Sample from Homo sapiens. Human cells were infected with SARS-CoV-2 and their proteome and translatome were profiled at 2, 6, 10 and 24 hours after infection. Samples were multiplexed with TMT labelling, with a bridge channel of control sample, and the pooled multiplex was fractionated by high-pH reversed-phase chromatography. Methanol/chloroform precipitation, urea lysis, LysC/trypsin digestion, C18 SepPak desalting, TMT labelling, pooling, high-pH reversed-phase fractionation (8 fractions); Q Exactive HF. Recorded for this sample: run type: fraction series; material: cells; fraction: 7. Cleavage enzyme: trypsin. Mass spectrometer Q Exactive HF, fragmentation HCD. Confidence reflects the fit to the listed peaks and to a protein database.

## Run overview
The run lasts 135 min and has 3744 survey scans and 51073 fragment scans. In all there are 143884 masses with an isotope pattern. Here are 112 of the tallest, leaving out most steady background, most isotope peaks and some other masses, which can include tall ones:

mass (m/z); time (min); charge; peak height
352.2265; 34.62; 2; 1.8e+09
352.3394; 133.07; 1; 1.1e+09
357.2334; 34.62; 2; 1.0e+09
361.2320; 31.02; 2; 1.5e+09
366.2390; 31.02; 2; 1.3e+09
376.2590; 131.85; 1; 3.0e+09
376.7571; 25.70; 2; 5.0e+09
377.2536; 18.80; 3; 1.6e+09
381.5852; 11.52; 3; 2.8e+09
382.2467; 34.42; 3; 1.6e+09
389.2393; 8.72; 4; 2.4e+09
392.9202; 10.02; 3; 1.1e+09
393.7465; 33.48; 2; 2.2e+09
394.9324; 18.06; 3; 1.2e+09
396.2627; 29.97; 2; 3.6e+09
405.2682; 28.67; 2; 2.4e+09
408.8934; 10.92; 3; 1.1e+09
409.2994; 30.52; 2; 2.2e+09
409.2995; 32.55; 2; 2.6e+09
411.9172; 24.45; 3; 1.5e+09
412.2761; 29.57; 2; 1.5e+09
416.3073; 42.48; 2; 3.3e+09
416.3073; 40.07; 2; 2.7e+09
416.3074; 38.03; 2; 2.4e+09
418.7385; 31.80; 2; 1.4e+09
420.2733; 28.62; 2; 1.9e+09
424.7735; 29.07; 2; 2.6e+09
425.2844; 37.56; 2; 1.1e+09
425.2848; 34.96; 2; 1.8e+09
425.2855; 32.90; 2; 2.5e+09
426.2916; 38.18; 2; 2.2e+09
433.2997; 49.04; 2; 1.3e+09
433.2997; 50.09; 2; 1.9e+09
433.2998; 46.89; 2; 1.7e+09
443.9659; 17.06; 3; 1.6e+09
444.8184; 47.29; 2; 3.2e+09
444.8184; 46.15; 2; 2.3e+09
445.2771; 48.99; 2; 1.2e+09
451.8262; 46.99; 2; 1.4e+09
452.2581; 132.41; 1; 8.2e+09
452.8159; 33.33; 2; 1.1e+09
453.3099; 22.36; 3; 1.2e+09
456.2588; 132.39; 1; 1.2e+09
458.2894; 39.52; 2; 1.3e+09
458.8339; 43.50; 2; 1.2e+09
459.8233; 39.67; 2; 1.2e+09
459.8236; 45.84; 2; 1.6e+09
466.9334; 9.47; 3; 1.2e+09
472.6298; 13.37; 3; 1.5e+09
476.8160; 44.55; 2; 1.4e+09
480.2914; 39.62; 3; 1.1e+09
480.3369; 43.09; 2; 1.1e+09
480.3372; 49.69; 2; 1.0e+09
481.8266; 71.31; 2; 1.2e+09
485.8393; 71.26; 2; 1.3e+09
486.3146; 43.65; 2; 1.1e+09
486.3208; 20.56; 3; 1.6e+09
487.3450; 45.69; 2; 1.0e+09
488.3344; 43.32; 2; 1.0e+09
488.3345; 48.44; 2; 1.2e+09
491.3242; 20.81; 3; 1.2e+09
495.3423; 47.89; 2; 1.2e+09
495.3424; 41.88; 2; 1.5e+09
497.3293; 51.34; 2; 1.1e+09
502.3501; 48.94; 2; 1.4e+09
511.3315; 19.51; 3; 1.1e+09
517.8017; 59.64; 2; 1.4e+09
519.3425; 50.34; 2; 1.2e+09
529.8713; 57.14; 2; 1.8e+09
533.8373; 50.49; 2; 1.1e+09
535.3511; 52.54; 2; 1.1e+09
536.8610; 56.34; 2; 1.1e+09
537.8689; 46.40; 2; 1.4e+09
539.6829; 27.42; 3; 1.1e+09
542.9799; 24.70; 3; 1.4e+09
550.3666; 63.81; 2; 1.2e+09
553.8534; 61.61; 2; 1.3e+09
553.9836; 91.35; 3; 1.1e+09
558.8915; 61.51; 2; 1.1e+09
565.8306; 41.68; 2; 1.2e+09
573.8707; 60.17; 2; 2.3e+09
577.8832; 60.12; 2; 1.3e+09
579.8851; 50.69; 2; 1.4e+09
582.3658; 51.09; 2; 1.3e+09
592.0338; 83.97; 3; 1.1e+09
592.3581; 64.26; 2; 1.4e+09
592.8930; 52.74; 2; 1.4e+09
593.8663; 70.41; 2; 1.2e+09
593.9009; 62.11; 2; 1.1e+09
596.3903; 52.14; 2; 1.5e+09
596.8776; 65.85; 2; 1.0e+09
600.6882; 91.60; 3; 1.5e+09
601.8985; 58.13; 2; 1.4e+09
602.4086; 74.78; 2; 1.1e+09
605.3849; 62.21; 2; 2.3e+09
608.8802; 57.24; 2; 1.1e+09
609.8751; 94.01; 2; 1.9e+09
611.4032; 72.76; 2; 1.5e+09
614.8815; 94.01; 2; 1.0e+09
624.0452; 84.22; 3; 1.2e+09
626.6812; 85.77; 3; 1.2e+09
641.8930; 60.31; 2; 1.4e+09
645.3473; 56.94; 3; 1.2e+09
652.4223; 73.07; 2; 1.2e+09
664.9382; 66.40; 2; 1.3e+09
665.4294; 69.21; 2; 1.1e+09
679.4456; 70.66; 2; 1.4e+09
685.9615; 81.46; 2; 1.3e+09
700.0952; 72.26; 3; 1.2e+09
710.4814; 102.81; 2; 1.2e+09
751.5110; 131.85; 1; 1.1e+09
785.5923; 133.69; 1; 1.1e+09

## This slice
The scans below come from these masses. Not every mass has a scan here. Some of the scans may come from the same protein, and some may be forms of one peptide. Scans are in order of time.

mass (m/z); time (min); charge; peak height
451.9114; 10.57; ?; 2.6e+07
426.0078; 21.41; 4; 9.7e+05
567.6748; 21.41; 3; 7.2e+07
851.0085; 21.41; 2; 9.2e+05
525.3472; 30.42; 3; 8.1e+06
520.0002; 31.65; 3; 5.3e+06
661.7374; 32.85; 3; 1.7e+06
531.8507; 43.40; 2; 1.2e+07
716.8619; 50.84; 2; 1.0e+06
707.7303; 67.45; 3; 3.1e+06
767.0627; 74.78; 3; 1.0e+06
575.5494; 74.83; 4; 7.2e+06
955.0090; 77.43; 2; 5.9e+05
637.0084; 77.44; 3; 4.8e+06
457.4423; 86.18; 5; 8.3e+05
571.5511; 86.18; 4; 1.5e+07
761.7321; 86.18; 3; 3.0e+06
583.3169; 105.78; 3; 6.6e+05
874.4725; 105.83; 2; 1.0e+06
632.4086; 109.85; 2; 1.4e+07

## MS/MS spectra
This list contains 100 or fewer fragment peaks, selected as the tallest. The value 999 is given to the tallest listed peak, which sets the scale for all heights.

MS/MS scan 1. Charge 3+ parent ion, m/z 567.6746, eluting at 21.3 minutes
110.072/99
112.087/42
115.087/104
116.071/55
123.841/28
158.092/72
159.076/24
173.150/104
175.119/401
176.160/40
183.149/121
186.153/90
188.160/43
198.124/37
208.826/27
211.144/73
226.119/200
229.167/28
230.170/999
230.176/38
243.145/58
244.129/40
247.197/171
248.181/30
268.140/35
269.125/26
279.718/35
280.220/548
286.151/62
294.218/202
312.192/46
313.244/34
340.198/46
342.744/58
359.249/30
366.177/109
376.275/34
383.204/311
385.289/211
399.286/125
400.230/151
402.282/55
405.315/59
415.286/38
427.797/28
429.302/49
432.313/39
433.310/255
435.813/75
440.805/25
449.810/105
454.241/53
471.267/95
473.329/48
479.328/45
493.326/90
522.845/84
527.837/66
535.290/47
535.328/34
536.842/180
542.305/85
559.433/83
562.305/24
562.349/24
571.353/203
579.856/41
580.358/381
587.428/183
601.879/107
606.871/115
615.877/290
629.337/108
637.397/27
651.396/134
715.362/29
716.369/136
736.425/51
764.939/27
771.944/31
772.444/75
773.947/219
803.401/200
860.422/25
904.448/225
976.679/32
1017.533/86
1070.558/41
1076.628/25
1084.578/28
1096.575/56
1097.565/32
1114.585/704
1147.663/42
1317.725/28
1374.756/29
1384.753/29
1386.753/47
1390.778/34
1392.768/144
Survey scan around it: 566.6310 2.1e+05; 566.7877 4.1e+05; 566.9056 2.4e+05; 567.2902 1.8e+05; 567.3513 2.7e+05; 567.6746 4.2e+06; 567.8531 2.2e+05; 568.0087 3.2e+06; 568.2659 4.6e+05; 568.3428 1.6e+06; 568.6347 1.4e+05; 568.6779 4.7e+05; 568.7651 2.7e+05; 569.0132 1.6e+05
Fragment annotation:
immonium R-NH3 112.087
y1-NH3 158.092
internal-SA 159.076
y1 175.119
internal-PL-CO 183.149
internal-PQ-CO 198.124
internal-PL 211.144
internal-PQ 226.119
cleaved tag 230.170
y2-NH3 286.151
b1^2 294.218
internal-PLT 312.192
b2^2 342.744
y3-NH3 383.204
b3^2 399.286
y3 400.230
b4-H2O^2 440.805
b4^2 449.810
y4-NH3 454.241
y4 471.267
b5^2 493.326
b6-H2O^2 527.837
b6^2 536.842
y5 542.305
a1 559.433
b7-H2O^2 571.353
b7^2 580.358
b1 587.428
b8-H2O^2 606.871
b8^2 615.877
y6 629.337
b9^2 651.396
y7 716.369
y8 803.401
y9 904.448
y10 1017.533
y11-H2O 1096.575
y11-NH3 1097.565
y11 1114.585
Possible sequences:
  [+229.1629]-K[+229.1629]PLTSSSAAPQR 90%
From: Microtubule-associated protein RP/EB family member 1 (MAPRE1, Q15691)

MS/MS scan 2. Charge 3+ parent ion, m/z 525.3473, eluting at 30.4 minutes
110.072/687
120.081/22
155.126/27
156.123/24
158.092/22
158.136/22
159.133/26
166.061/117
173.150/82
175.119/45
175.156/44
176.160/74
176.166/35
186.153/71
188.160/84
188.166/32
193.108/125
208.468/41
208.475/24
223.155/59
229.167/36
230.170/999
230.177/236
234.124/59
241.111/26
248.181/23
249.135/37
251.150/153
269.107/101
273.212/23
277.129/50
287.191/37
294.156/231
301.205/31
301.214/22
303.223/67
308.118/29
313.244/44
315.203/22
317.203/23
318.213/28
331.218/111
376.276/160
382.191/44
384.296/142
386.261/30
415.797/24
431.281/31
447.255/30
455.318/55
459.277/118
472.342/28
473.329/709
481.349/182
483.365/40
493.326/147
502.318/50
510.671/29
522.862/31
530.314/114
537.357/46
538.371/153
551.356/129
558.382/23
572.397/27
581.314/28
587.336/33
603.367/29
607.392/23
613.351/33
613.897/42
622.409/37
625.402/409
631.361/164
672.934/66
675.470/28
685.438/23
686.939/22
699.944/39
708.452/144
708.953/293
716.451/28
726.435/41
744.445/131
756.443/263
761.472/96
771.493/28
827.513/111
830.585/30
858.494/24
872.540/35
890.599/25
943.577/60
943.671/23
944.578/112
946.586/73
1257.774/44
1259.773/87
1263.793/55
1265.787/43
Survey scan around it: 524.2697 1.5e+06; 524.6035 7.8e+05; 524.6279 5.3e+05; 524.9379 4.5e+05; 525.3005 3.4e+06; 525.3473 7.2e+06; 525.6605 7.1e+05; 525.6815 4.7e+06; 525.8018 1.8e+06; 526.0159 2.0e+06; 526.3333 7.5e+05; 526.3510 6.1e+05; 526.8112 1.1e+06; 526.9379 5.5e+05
Fragment annotation:
cleaved tag 230.170
a1 303.223
b1 331.218
y1 376.276
y3^2 415.797
a2 431.281
y2-H2O 455.318
b2 459.277
y4^2 472.342
y2 473.329
a3 502.318
y5^2 522.862
b3 530.314
b6^2 551.356
y6^2 558.382
internal-TLK[+229.1629] 572.397
a4 603.367
b4-H2O 613.351
y7-NH3^2 613.897
y7^2 622.409
b4 631.361
a5 716.451
b5-H2O 726.435
b5 744.445
y3 830.585
y4 943.671
Possible sequences:
  [+229.1629]-TQATLK[+229.1629]PK[+229.1629] 99%
From: 28S rRNA (cytosine(4447)-C(5))-methyltransferase (NOP2, P46087)

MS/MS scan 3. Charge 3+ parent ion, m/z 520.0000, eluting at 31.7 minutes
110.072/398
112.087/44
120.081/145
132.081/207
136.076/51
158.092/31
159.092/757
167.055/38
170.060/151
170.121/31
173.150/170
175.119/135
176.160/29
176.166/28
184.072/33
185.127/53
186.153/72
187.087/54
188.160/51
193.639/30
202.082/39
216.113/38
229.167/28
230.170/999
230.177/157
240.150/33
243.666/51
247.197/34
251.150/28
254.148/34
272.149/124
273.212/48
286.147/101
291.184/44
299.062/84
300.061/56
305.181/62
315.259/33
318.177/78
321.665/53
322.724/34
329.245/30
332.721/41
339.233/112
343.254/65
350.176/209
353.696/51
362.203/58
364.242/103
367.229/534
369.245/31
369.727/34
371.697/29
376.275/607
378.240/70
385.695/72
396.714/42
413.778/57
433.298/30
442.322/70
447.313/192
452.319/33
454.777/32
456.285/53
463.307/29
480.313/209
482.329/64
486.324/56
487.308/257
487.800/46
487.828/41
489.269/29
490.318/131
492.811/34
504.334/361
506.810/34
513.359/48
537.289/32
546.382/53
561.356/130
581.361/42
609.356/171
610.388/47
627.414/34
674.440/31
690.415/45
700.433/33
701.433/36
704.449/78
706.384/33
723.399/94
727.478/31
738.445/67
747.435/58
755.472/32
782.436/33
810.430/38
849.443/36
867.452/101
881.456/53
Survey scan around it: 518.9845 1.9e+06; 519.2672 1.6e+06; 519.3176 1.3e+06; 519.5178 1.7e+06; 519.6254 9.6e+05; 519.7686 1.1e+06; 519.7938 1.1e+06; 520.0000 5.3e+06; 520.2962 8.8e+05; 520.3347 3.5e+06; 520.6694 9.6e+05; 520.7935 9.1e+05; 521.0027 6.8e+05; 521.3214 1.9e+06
Fragment annotation:
immonium R-NH3 112.087
b1^2 193.639
cleaved tag 230.170
b4-NH3^2 369.727
y1 376.275
b4^2 378.240
y2 447.313
b6^2 456.285
b2-NH3 482.329
b7^2 506.810
y3 546.382
b3-NH3 610.388
b3 627.414
y5 704.449
a4 727.478
b4-NH3 738.445
b4 755.472
Possible sequences:
  [+229.1629]-RLQQVGTVAK[+229.1629] 90%
From: Mitochondrial amidoxime reducing component 2 (MTARC2, Q969Z3)

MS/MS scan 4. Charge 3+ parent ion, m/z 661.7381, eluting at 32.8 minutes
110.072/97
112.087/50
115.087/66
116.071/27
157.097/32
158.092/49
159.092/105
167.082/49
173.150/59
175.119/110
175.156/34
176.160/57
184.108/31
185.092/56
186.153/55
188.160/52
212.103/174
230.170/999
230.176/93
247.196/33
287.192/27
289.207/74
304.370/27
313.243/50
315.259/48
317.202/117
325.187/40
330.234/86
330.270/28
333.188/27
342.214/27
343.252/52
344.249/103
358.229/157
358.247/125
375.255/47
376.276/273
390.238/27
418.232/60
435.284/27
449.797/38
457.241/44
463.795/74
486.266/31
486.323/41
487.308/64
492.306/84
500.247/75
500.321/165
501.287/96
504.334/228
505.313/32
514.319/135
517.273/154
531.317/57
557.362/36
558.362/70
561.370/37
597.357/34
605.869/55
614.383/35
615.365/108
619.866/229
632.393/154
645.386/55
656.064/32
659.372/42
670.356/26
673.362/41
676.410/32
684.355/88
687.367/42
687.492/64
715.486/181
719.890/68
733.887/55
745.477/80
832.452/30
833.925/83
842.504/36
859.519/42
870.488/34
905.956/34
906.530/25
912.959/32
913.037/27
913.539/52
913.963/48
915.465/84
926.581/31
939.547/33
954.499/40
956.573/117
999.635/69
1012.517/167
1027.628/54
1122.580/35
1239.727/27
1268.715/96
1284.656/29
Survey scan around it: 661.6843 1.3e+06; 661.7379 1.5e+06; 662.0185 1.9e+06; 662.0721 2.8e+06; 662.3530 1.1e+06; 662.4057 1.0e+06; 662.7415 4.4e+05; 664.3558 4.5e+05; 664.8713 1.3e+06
Fragment annotation:
internal-PGG 212.103
cleaved tag 230.170
internal-PNL 325.187
a1 330.234
b1 358.229
b2^2 358.247
y1 376.276
b4^2 435.284
b5^2 463.795
y2-H2O 486.323
y2-NH3 487.308
y2 504.334
b6-H2O^2 505.313
b6^2 514.319
y3-H2O 614.383
y3-NH3 615.365
b8^2 619.866
y3 632.393
prec-NH3^3 656.064
b9^2 676.410
a2 687.492
b2 715.486
y4 745.477
y5 859.519
b5 926.581
y6-NH3 939.547
y6 956.573
a6 999.635
b6 1027.628
y10 1268.715
Possible sequences:
  [+229.1629]-QK[+229.1629]PGGTPNLQQK[+229.1629] 99%
From: Inactive tyrosine-protein kinase PRAG1 (PRAG1, Q86YV5)
Probably mixed in: [+229.1629]-SPSWQRPNQGVPSTGR/3 at m/z 661.68, with y1 175.119, y3 333.188, b3 501.287, y5 517.273, y7 673.362, b4 687.367, y9 915.465, y10 1012.517

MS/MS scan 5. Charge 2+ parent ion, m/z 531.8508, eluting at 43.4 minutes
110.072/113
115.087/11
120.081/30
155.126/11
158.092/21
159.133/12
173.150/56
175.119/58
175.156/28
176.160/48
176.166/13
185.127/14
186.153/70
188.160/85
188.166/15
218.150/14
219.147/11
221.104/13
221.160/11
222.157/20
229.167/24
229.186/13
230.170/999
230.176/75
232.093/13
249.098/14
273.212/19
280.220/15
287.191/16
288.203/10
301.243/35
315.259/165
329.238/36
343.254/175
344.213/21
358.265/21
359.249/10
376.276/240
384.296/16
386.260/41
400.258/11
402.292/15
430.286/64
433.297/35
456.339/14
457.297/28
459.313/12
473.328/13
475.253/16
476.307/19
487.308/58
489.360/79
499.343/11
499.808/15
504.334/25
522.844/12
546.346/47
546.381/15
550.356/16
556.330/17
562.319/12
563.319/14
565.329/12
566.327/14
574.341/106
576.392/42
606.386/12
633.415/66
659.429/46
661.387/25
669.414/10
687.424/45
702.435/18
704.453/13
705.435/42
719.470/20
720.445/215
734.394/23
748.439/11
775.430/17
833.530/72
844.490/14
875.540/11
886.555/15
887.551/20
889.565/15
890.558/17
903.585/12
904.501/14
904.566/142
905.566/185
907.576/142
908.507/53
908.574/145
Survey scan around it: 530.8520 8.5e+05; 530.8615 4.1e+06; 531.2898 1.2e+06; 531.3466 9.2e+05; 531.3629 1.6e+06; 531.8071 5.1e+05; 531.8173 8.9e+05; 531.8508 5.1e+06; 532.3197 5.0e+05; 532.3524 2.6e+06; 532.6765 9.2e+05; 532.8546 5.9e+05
Fragment annotation: -
Possible sequences: unknown

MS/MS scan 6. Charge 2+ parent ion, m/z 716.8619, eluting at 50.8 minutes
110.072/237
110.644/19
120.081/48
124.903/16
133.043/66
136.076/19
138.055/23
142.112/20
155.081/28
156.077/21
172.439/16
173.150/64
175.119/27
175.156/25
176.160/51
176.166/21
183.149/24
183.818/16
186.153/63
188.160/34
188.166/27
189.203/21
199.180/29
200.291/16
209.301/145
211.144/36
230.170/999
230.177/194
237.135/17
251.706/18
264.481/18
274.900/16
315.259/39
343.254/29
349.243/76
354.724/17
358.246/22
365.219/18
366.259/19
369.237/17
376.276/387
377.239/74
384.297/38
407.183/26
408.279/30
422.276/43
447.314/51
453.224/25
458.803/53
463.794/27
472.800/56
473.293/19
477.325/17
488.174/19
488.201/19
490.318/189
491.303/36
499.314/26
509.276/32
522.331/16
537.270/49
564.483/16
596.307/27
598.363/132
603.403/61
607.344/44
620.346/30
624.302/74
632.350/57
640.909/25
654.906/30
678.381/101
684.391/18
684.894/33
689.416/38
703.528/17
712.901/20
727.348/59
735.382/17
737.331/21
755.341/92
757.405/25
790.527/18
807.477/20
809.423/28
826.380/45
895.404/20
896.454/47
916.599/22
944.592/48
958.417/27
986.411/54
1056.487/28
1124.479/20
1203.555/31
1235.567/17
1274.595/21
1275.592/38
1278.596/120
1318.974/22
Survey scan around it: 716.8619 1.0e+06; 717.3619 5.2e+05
Fragment annotation:
immonium F 120.081
immonium C(cam) 133.043
cleaved tag 230.170
a1 349.243
y1 376.276
b1 377.239
y2 447.314
a2 509.276
b2 537.270
a3 596.307
y3 607.344
b3 624.302
y4 678.381
a4 727.348
b4-H2O 737.331
b4 755.341
y5 809.423
b5 826.380
y6 896.454
a6 958.417
b6 986.411
y7 1056.487
Possible sequences:
  [+229.1629]-FC[+57.0215]SMAC[+57.0215]AK[+229.1629] 99%
From: Polyhomeotic-like protein 2 (PHC2, Q8IXK0)

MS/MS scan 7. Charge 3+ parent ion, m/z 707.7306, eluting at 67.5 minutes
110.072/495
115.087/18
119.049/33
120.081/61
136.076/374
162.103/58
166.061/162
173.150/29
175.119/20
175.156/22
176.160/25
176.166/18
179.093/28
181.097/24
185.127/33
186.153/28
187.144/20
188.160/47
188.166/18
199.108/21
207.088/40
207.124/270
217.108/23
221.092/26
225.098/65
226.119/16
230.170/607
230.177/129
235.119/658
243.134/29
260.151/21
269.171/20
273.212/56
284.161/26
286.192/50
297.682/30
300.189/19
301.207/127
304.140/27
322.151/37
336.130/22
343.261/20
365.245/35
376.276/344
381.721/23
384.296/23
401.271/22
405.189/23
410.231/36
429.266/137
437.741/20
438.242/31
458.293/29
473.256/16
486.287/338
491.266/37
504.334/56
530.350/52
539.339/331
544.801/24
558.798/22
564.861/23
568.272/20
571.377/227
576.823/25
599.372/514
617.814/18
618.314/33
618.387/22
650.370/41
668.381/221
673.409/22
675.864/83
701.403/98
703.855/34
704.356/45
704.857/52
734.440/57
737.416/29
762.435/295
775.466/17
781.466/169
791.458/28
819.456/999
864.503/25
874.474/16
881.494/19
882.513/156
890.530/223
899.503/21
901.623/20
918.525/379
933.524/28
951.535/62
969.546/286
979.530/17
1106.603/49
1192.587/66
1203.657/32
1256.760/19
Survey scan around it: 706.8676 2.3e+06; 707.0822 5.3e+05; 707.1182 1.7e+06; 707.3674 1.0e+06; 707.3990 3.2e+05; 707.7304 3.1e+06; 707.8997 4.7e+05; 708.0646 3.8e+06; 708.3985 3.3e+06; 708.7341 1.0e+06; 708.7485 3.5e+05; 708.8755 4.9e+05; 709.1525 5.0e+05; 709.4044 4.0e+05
Fragment annotation:
immonium H 110.072
immonium Y 136.076
internal-HS-H2O 207.088
internal-PH-CO 207.124
internal-YG 221.092
internal-HS 225.098
cleaved tag 230.170
internal-PH 235.119
internal-LE 243.134
a1 273.212
b1 301.207
internal-PHS-H2O 304.140
internal-PHS 322.151
y1 376.276
a2 401.271
b2 429.266
a3 458.293
b3 486.287
y2 539.339
y7-H2O^2 544.801
a4 571.377
b9^2 576.823
b4 599.372
y3-H2O 650.370
y3 668.381
a5 734.440
b5 762.435
y4 781.466
a6 791.458
b6 819.456
y5-H2O 864.503
y5 882.513
a7 890.530
b7 918.525
y6-H2O 951.535
y6 969.546
y7 1106.603
y8 1203.657
Possible sequences:
  [+229.1629]-AQGIYGVPHSTLEYK[+229.1629] 99%
From: Ligand-dependent nuclear receptor corepressor-like protein (LCORL, Q8N3X6)

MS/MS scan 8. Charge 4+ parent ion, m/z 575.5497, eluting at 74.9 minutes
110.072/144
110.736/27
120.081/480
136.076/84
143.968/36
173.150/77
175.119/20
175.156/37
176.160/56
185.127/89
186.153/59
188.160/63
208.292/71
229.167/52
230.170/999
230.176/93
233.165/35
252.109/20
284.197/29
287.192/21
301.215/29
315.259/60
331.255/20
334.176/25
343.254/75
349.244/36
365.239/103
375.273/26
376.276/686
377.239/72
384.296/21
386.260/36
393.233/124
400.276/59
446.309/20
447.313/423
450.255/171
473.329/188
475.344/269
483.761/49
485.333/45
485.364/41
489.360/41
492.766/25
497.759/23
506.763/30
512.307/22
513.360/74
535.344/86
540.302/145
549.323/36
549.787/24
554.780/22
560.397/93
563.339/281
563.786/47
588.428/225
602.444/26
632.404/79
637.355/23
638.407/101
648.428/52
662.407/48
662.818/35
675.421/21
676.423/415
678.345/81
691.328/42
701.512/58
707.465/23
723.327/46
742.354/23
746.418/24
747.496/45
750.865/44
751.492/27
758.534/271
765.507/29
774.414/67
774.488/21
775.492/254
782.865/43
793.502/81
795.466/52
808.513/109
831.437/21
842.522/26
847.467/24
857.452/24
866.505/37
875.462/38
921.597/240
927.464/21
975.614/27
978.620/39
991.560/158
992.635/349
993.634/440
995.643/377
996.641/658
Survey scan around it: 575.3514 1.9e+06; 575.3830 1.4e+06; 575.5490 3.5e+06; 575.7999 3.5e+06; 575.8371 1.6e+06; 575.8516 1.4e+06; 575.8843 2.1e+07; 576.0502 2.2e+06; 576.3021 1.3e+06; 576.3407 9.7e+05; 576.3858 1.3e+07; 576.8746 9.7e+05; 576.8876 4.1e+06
Fragment annotation:
immonium H 110.072
immonium F 120.081
immonium Y 136.076
cleaved tag 230.170
a1 349.244
y1 376.276
b1 377.239
y2 447.313
b6-H2O^2 497.759
b6^2 506.763
a2 512.307
b2 540.302
b7-H2O^2 554.780
y3 560.397
b7^2 563.786
b3 637.355
y4 707.465
b10^2 723.327
a4 746.418
b4 774.414
a5 847.467
b5-H2O 857.452
b5 875.462
Possible sequences:
  [+229.1629]-FYPHTHNM[+15.9949]DGFFIAK[+229.1629] 99%
From: 28S rRNA (cytosine(4447)-C(5))-methyltransferase (NOP2, P46087)

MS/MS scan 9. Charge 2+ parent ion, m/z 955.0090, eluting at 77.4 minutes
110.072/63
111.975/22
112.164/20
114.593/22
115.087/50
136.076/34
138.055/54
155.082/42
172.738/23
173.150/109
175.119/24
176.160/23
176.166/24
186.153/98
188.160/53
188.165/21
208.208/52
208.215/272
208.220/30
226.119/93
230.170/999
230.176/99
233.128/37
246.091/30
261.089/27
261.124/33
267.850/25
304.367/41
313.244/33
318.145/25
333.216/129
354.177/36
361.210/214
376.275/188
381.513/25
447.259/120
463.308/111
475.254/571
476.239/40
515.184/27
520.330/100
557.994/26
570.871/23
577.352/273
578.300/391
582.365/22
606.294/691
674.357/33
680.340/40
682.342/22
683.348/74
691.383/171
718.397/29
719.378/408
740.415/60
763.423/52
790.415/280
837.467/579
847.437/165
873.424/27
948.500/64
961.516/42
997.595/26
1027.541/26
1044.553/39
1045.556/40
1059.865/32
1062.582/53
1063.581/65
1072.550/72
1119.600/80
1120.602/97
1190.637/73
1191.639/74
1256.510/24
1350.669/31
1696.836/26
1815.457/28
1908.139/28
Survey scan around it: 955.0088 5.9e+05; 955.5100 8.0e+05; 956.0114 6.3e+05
Fragment annotation:
immonium Y 136.076
internal-GP 155.082
internal-PQ 226.119
cleaved tag 230.170
internal-PY-CO 233.128
internal-NM 246.091
internal-PY 261.124
internal-PYG 318.145
a1 333.216
internal-AGPQ 354.177
b1 361.210
y1 376.275
a2 447.259
y2 463.308
b2 475.254
y3 520.330
y4 577.352
a3 578.300
b3 606.294
a4 691.383
b4 719.378
y5 740.415
b5 790.415
y6 837.467
b6 847.437
y7-NH3 948.500
a8 1044.553
y8-NH3 1045.556
y8 1062.582
y8 13C 1063.581
b8 1072.550
y9 1119.600
y9 13C 1120.602
y10 1190.637
y10 13C 1191.639
Possible sequences:
  [+229.1629]-MNMLAGPQPYGGSK[+229.1629] 99%
From: 182 kDa tankyrase-1-binding protein (TNKS1BP1, Q9C0C2)

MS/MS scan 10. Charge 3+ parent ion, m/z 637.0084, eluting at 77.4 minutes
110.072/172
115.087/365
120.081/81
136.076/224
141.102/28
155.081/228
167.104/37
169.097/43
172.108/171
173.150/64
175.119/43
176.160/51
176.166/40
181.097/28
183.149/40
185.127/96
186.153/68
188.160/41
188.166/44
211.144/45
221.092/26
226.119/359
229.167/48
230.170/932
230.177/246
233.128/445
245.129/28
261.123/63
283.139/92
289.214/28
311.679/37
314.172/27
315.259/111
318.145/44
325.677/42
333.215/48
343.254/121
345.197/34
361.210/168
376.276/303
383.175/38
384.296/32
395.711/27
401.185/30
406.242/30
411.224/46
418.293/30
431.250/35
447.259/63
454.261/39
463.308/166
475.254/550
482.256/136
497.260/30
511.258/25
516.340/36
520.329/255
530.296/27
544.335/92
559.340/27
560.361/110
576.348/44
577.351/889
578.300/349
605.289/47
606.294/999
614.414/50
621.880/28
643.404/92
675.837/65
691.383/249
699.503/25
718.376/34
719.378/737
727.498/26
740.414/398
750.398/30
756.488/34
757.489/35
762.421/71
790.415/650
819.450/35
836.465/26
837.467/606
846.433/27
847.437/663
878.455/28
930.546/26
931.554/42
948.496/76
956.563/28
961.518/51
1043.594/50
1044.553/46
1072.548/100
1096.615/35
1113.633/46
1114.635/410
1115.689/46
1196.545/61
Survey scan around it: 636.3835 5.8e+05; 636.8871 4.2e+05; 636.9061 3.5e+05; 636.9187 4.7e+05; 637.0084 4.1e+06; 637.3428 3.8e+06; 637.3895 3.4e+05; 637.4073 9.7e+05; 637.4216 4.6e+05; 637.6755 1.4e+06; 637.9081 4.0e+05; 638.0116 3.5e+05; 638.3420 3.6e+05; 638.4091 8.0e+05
Same neutral mass as scan 9, in a different charge state and at about the same time. Shared peaks include that scan's b6, b8, y1, y2, y3, y4, y5 and y6.
Fragment annotation:
immonium Y 136.076
internal-GP 155.081
internal-LA 185.127
internal-YG 221.092
internal-PQ 226.119
cleaved tag 230.170
internal-PY-CO 233.128
internal-PY 261.123
internal-GPQ 283.139
internal-PYG 318.145
a1 333.215
b1 361.210
y1 376.276
a2 447.259
y2 463.308
b2 475.254
y3 520.329
y4-H2O 559.340
y4 577.351
a3 578.300
b3 606.294
a4 691.383
b4 719.378
y5 740.414
a5 762.421
b5 790.415
y6-H2O 819.450
y6 837.467
b6 847.437
y7-NH3 948.496
a8 1044.553
b8 1072.548
Possible sequences:
  [+229.1629]-MNMLAGPQPYGGSK[+229.1629] 99%
From: 182 kDa tankyrase-1-binding protein (TNKS1BP1, Q9C0C2)

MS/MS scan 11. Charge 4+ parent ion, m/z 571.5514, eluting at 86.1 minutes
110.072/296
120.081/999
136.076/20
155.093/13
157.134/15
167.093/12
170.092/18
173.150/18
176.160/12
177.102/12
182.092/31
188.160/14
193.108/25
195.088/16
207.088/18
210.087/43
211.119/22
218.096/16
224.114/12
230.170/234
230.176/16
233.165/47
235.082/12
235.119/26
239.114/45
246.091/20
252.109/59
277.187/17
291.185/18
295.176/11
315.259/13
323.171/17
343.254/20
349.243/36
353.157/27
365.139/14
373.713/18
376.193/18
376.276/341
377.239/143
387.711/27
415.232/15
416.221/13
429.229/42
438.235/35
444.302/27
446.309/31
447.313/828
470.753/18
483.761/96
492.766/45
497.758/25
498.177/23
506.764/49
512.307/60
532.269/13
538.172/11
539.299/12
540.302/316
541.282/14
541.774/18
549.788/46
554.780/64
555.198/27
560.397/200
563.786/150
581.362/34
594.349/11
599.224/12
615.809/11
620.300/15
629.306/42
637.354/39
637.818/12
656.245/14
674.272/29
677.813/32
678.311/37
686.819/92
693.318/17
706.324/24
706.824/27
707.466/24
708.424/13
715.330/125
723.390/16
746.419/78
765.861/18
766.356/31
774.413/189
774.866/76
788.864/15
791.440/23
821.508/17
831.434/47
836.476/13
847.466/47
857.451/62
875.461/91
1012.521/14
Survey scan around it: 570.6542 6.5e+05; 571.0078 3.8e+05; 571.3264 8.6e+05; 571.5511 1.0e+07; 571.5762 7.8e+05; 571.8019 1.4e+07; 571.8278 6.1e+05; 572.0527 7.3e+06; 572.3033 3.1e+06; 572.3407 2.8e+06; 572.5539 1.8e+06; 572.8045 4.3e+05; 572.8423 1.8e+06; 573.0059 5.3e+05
Against scan 8, this peptide measures about 15.99 Da lighter. Recurring here: scan 8's b4, b5, b6^2, b7^2, y1, y2, y3 and y4. Moved by the same mass, divided by the ion's charge: scan 8's b10^2 to 715.330.
Fragment annotation:
immonium H 110.072
immonium F 120.081
immonium Y 136.076
internal-HT-CO 211.119
internal-NM-CO 218.096
internal-HN-CO 224.114
cleaved tag 230.170
internal-PH 235.119
internal-HT 239.114
internal-NM 246.091
internal-HN 252.109
a1 349.243
internal-THN 353.157
b7^3 376.193
y1 376.276
b1 377.239
b4^2 387.711
b5-H2O^2 429.229
b5^2 438.235
y2 447.313
b6-H2O^2 497.758
internal-HNMD 498.177
b6^2 506.764
a2 512.307
b2 540.302
b7-H2O^2 554.780
y3 560.397
b7^2 563.786
b8-H2O^2 620.300
b8^2 629.306
b3 637.354
b9-H2O^2 677.813
b9-NH3^2 678.311
b9^2 686.819
b10-H2O^2 706.324
b10-H2O^2 13C 706.824
y4 707.466
b10^2 715.330
a4 746.419
b4 774.413
b11^2 788.864
a5 847.466
b5-H2O 857.451
b5 875.461
b6 1012.521
Possible sequences:
  [+229.1629]-FYPHTHNMDGFFIAK[+229.1629] 99%
From: 28S rRNA (cytosine(4447)-C(5))-methyltransferase (NOP2, P46087)

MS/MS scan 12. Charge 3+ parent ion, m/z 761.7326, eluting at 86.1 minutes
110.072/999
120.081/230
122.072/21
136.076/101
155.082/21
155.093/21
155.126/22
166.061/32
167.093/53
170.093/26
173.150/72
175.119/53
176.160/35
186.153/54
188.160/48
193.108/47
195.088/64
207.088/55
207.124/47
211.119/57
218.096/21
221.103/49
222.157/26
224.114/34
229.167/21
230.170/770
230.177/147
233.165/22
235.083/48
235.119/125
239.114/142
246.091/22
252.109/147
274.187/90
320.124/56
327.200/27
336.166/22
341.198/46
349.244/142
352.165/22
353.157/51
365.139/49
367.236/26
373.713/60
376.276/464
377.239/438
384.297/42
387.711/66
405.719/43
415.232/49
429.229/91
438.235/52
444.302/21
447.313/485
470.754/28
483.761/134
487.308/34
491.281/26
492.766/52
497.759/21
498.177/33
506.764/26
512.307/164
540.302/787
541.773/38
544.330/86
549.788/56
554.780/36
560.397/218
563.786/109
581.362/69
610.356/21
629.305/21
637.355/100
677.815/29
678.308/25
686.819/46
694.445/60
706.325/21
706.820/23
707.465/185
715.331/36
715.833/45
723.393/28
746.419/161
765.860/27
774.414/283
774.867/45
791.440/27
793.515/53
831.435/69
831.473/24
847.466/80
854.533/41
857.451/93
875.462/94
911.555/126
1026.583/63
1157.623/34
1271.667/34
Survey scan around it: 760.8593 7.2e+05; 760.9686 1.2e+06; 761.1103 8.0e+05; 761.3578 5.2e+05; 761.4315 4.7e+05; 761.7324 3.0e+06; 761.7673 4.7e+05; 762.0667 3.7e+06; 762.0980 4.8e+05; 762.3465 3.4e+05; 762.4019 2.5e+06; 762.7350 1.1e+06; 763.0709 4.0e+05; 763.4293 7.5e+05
Same neutral mass as scan 11, at another charge and at about the same time. The peaks in common include that scan's b7^2, b8^2, b9^2, b10^2, y1, y2, y3 and y4.
Fragment annotation:
immonium H 110.072
immonium F 120.081
immonium Y 136.076
internal-PH-CO 207.124
internal-HT-CO 211.119
internal-NM-CO 218.096
internal-HT-H2O 221.103
internal-HN-CO 224.114
cleaved tag 230.170
internal-PH 235.119
internal-HT 239.114
internal-NM 246.091
internal-HN 252.109
internal-DGF 320.124
internal-PHT 336.166
a1 349.244
internal-GFF 352.165
internal-THN 353.157
y1 376.276
b1 377.239
b4^2 387.711
b5-H2O^2 429.229
b5^2 438.235
y2 447.313
b6-H2O^2 497.759
internal-HNMD 498.177
b6^2 506.764
a2 512.307
b2 540.302
b7-H2O^2 554.780
y3 560.397
b7^2 563.786
b8^2 629.305
b3 637.355
b9-H2O^2 677.815
b9-NH3^2 678.308
b9^2 686.819
b10-H2O^2 706.325
b10-NH3^2 706.820
y4 707.465
b10^2 715.331
b10^2 13C 715.833
a4 746.419
b4 774.414
a5 847.466
y5 854.533
b5-H2O 857.451
b5 875.462
y6 911.555
y7 1026.583
y8 1157.623
y9 1271.667
Possible sequences:
  [+229.1629]-FYPHTHNMDGFFIAK[+229.1629] 99%
From: 28S rRNA (cytosine(4447)-C(5))-methyltransferase (NOP2, P46087)

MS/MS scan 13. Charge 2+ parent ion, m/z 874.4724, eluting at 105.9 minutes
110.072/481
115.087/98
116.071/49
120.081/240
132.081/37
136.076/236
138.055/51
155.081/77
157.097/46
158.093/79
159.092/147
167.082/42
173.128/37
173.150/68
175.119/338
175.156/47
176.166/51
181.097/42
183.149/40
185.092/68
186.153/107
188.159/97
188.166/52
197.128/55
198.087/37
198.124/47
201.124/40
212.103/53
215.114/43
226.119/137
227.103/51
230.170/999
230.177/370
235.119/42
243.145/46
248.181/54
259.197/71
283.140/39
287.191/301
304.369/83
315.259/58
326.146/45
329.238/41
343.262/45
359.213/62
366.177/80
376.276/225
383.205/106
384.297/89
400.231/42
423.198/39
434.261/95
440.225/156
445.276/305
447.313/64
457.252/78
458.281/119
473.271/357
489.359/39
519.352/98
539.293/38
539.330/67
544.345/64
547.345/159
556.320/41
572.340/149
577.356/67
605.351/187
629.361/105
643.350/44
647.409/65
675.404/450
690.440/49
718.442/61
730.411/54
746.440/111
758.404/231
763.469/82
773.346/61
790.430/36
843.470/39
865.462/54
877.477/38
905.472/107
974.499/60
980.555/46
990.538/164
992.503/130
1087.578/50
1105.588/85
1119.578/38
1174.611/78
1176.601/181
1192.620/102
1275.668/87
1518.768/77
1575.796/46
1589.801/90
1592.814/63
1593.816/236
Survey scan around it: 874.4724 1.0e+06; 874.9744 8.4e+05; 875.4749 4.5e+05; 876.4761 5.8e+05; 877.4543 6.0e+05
Fragment annotation:
immonium F 120.081
y1-NH3 158.093
immonium W 159.092
y1 175.119
cleaved tag 230.170
a1 259.197
internal-GPQ 283.140
b1 287.191
y3-NH3 383.205
y3 400.231
y4-NH3 440.225
a2 445.276
y4 457.252
b2 473.271
y5-NH3 539.293
a3 544.345
y5 556.320
b3 572.340
b4 629.361
y6 643.350
a5 730.411
b5 758.404
y8 843.470
prec-H2O^2 865.462
a6 877.477
b6 905.472
b7-H2O 974.499
y9 990.538
b7 992.503
b8-H2O 1087.578
b8 1105.588
y10 1119.578
b9-H2O 1174.611
y11 1176.601
b9 1192.620
y12 1275.668
Possible sequences:
  [+229.1629]-GWVGEFSLSVGPQR 99%
From: 182 kDa tankyrase-1-binding protein (TNKS1BP1, Q9C0C2)

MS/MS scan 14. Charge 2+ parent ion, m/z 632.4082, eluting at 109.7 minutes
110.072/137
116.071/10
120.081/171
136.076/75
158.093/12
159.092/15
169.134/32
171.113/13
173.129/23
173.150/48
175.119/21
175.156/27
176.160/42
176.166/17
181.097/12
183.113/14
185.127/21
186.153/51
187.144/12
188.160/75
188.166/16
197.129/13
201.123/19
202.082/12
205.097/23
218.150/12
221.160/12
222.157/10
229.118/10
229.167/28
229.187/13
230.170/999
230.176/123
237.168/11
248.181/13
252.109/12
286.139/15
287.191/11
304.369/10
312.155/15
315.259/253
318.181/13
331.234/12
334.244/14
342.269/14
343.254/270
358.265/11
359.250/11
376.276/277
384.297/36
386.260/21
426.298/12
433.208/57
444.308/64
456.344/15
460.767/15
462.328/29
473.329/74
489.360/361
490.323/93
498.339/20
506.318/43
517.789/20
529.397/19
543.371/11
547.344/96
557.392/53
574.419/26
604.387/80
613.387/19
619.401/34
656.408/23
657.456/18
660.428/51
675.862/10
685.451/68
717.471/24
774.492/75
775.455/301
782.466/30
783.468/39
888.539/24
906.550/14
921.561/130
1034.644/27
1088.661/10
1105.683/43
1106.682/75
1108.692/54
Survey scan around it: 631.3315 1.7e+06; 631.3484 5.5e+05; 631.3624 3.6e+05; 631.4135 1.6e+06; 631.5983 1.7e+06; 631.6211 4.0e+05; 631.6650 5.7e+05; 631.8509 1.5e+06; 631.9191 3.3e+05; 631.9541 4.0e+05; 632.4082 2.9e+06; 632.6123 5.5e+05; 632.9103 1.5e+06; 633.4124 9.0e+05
Fragment annotation:
immonium F 120.081
internal-GL 171.113
internal-LD-CO 201.123
internal-FG 205.097
internal-LD 229.118
cleaved tag 230.170
internal-GLD 286.139
a1 315.259
internal-FGL 318.181
b1 343.254
y1-H2O 358.265
y1-NH3 359.250
y1 376.276
internal-FGLD 433.208
a2 462.328
y2 489.360
b2 490.323
b3 547.344
y3 604.387
b4 660.428
y4 717.471
y5 774.492
b5 775.455
b6 888.539
y6 921.561
Possible sequences:
  [+229.1629]-IFGLDIK[+229.1629] 90%
  [+229.1629]-IFGLDLK[+229.1629] 5%
From: Mitochondrial amidoxime reducing component 2 (MTARC2, Q969Z3) (or a close relative)

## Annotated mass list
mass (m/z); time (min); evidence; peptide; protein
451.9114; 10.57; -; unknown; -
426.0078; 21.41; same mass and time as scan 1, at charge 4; [+229.1629]-K[+229.1629]PLTSSSAAPQR; MAPRE1
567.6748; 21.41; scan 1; [+229.1629]-K[+229.1629]PLTSSSAAPQR; MAPRE1
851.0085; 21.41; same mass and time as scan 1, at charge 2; [+229.1629]-K[+229.1629]PLTSSSAAPQR; MAPRE1
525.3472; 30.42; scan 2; [+229.1629]-TQATLK[+229.1629]PK[+229.1629]; NOP2
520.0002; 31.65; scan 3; [+229.1629]-RLQQVGTVAK[+229.1629]; MTARC2
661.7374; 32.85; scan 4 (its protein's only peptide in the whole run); [+229.1629]-QK[+229.1629]PGGTPNLQQK[+229.1629]; PRAG1 (rests on one peptide)
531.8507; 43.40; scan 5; unknown; -
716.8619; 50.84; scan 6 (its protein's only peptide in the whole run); [+229.1629]-FC[+57.0215]SMAC[+57.0215]AK[+229.1629]; PHC2 (rests on one peptide)
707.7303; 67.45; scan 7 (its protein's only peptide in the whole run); [+229.1629]-AQGIYGVPHSTLEYK[+229.1629]; LCORL (rests on one peptide)
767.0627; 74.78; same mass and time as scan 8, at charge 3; [+229.1629]-FYPHTHNM[+15.9949]DGFFIAK[+229.1629]; NOP2
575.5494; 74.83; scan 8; [+229.1629]-FYPHTHNM[+15.9949]DGFFIAK[+229.1629]; NOP2
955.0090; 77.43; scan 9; [+229.1629]-MNMLAGPQPYGGSK[+229.1629]; TNKS1BP1
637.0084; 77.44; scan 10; [+229.1629]-MNMLAGPQPYGGSK[+229.1629]; TNKS1BP1
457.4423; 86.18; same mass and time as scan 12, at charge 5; [+229.1629]-FYPHTHNMDGFFIAK[+229.1629]; NOP2
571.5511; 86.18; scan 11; [+229.1629]-FYPHTHNMDGFFIAK[+229.1629]; NOP2
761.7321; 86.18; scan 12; [+229.1629]-FYPHTHNMDGFFIAK[+229.1629]; NOP2
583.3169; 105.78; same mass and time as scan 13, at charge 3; [+229.1629]-GWVGEFSLSVGPQR; TNKS1BP1
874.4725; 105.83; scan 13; [+229.1629]-GWVGEFSLSVGPQR; TNKS1BP1
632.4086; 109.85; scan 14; [+229.1629]-IFGLDIK[+229.1629]; MTARC2 (or a close relative)

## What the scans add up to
- Scans 2, 8, 11 and 12: 2 peptides of 28S rRNA (cytosine(4447)-C(5))-methyltransferase (NOP2, P46087). These scans cover residues 569-583 and 736-743 of its 812 residues.
- Scans 3 and 14: 2 peptides of Mitochondrial amidoxime reducing component 2 (MTARC2, Q969Z3). These scans cover residues 50-59 and 150-156 of its 335 residues. 1 of the peptides could also come from a close relative.
- Scans 9, 10 and 13: 2 peptides of 182 kDa tankyrase-1-binding protein (TNKS1BP1, Q9C0C2). These scans cover residues 81-94 and 1085-1098 of its 1729 residues.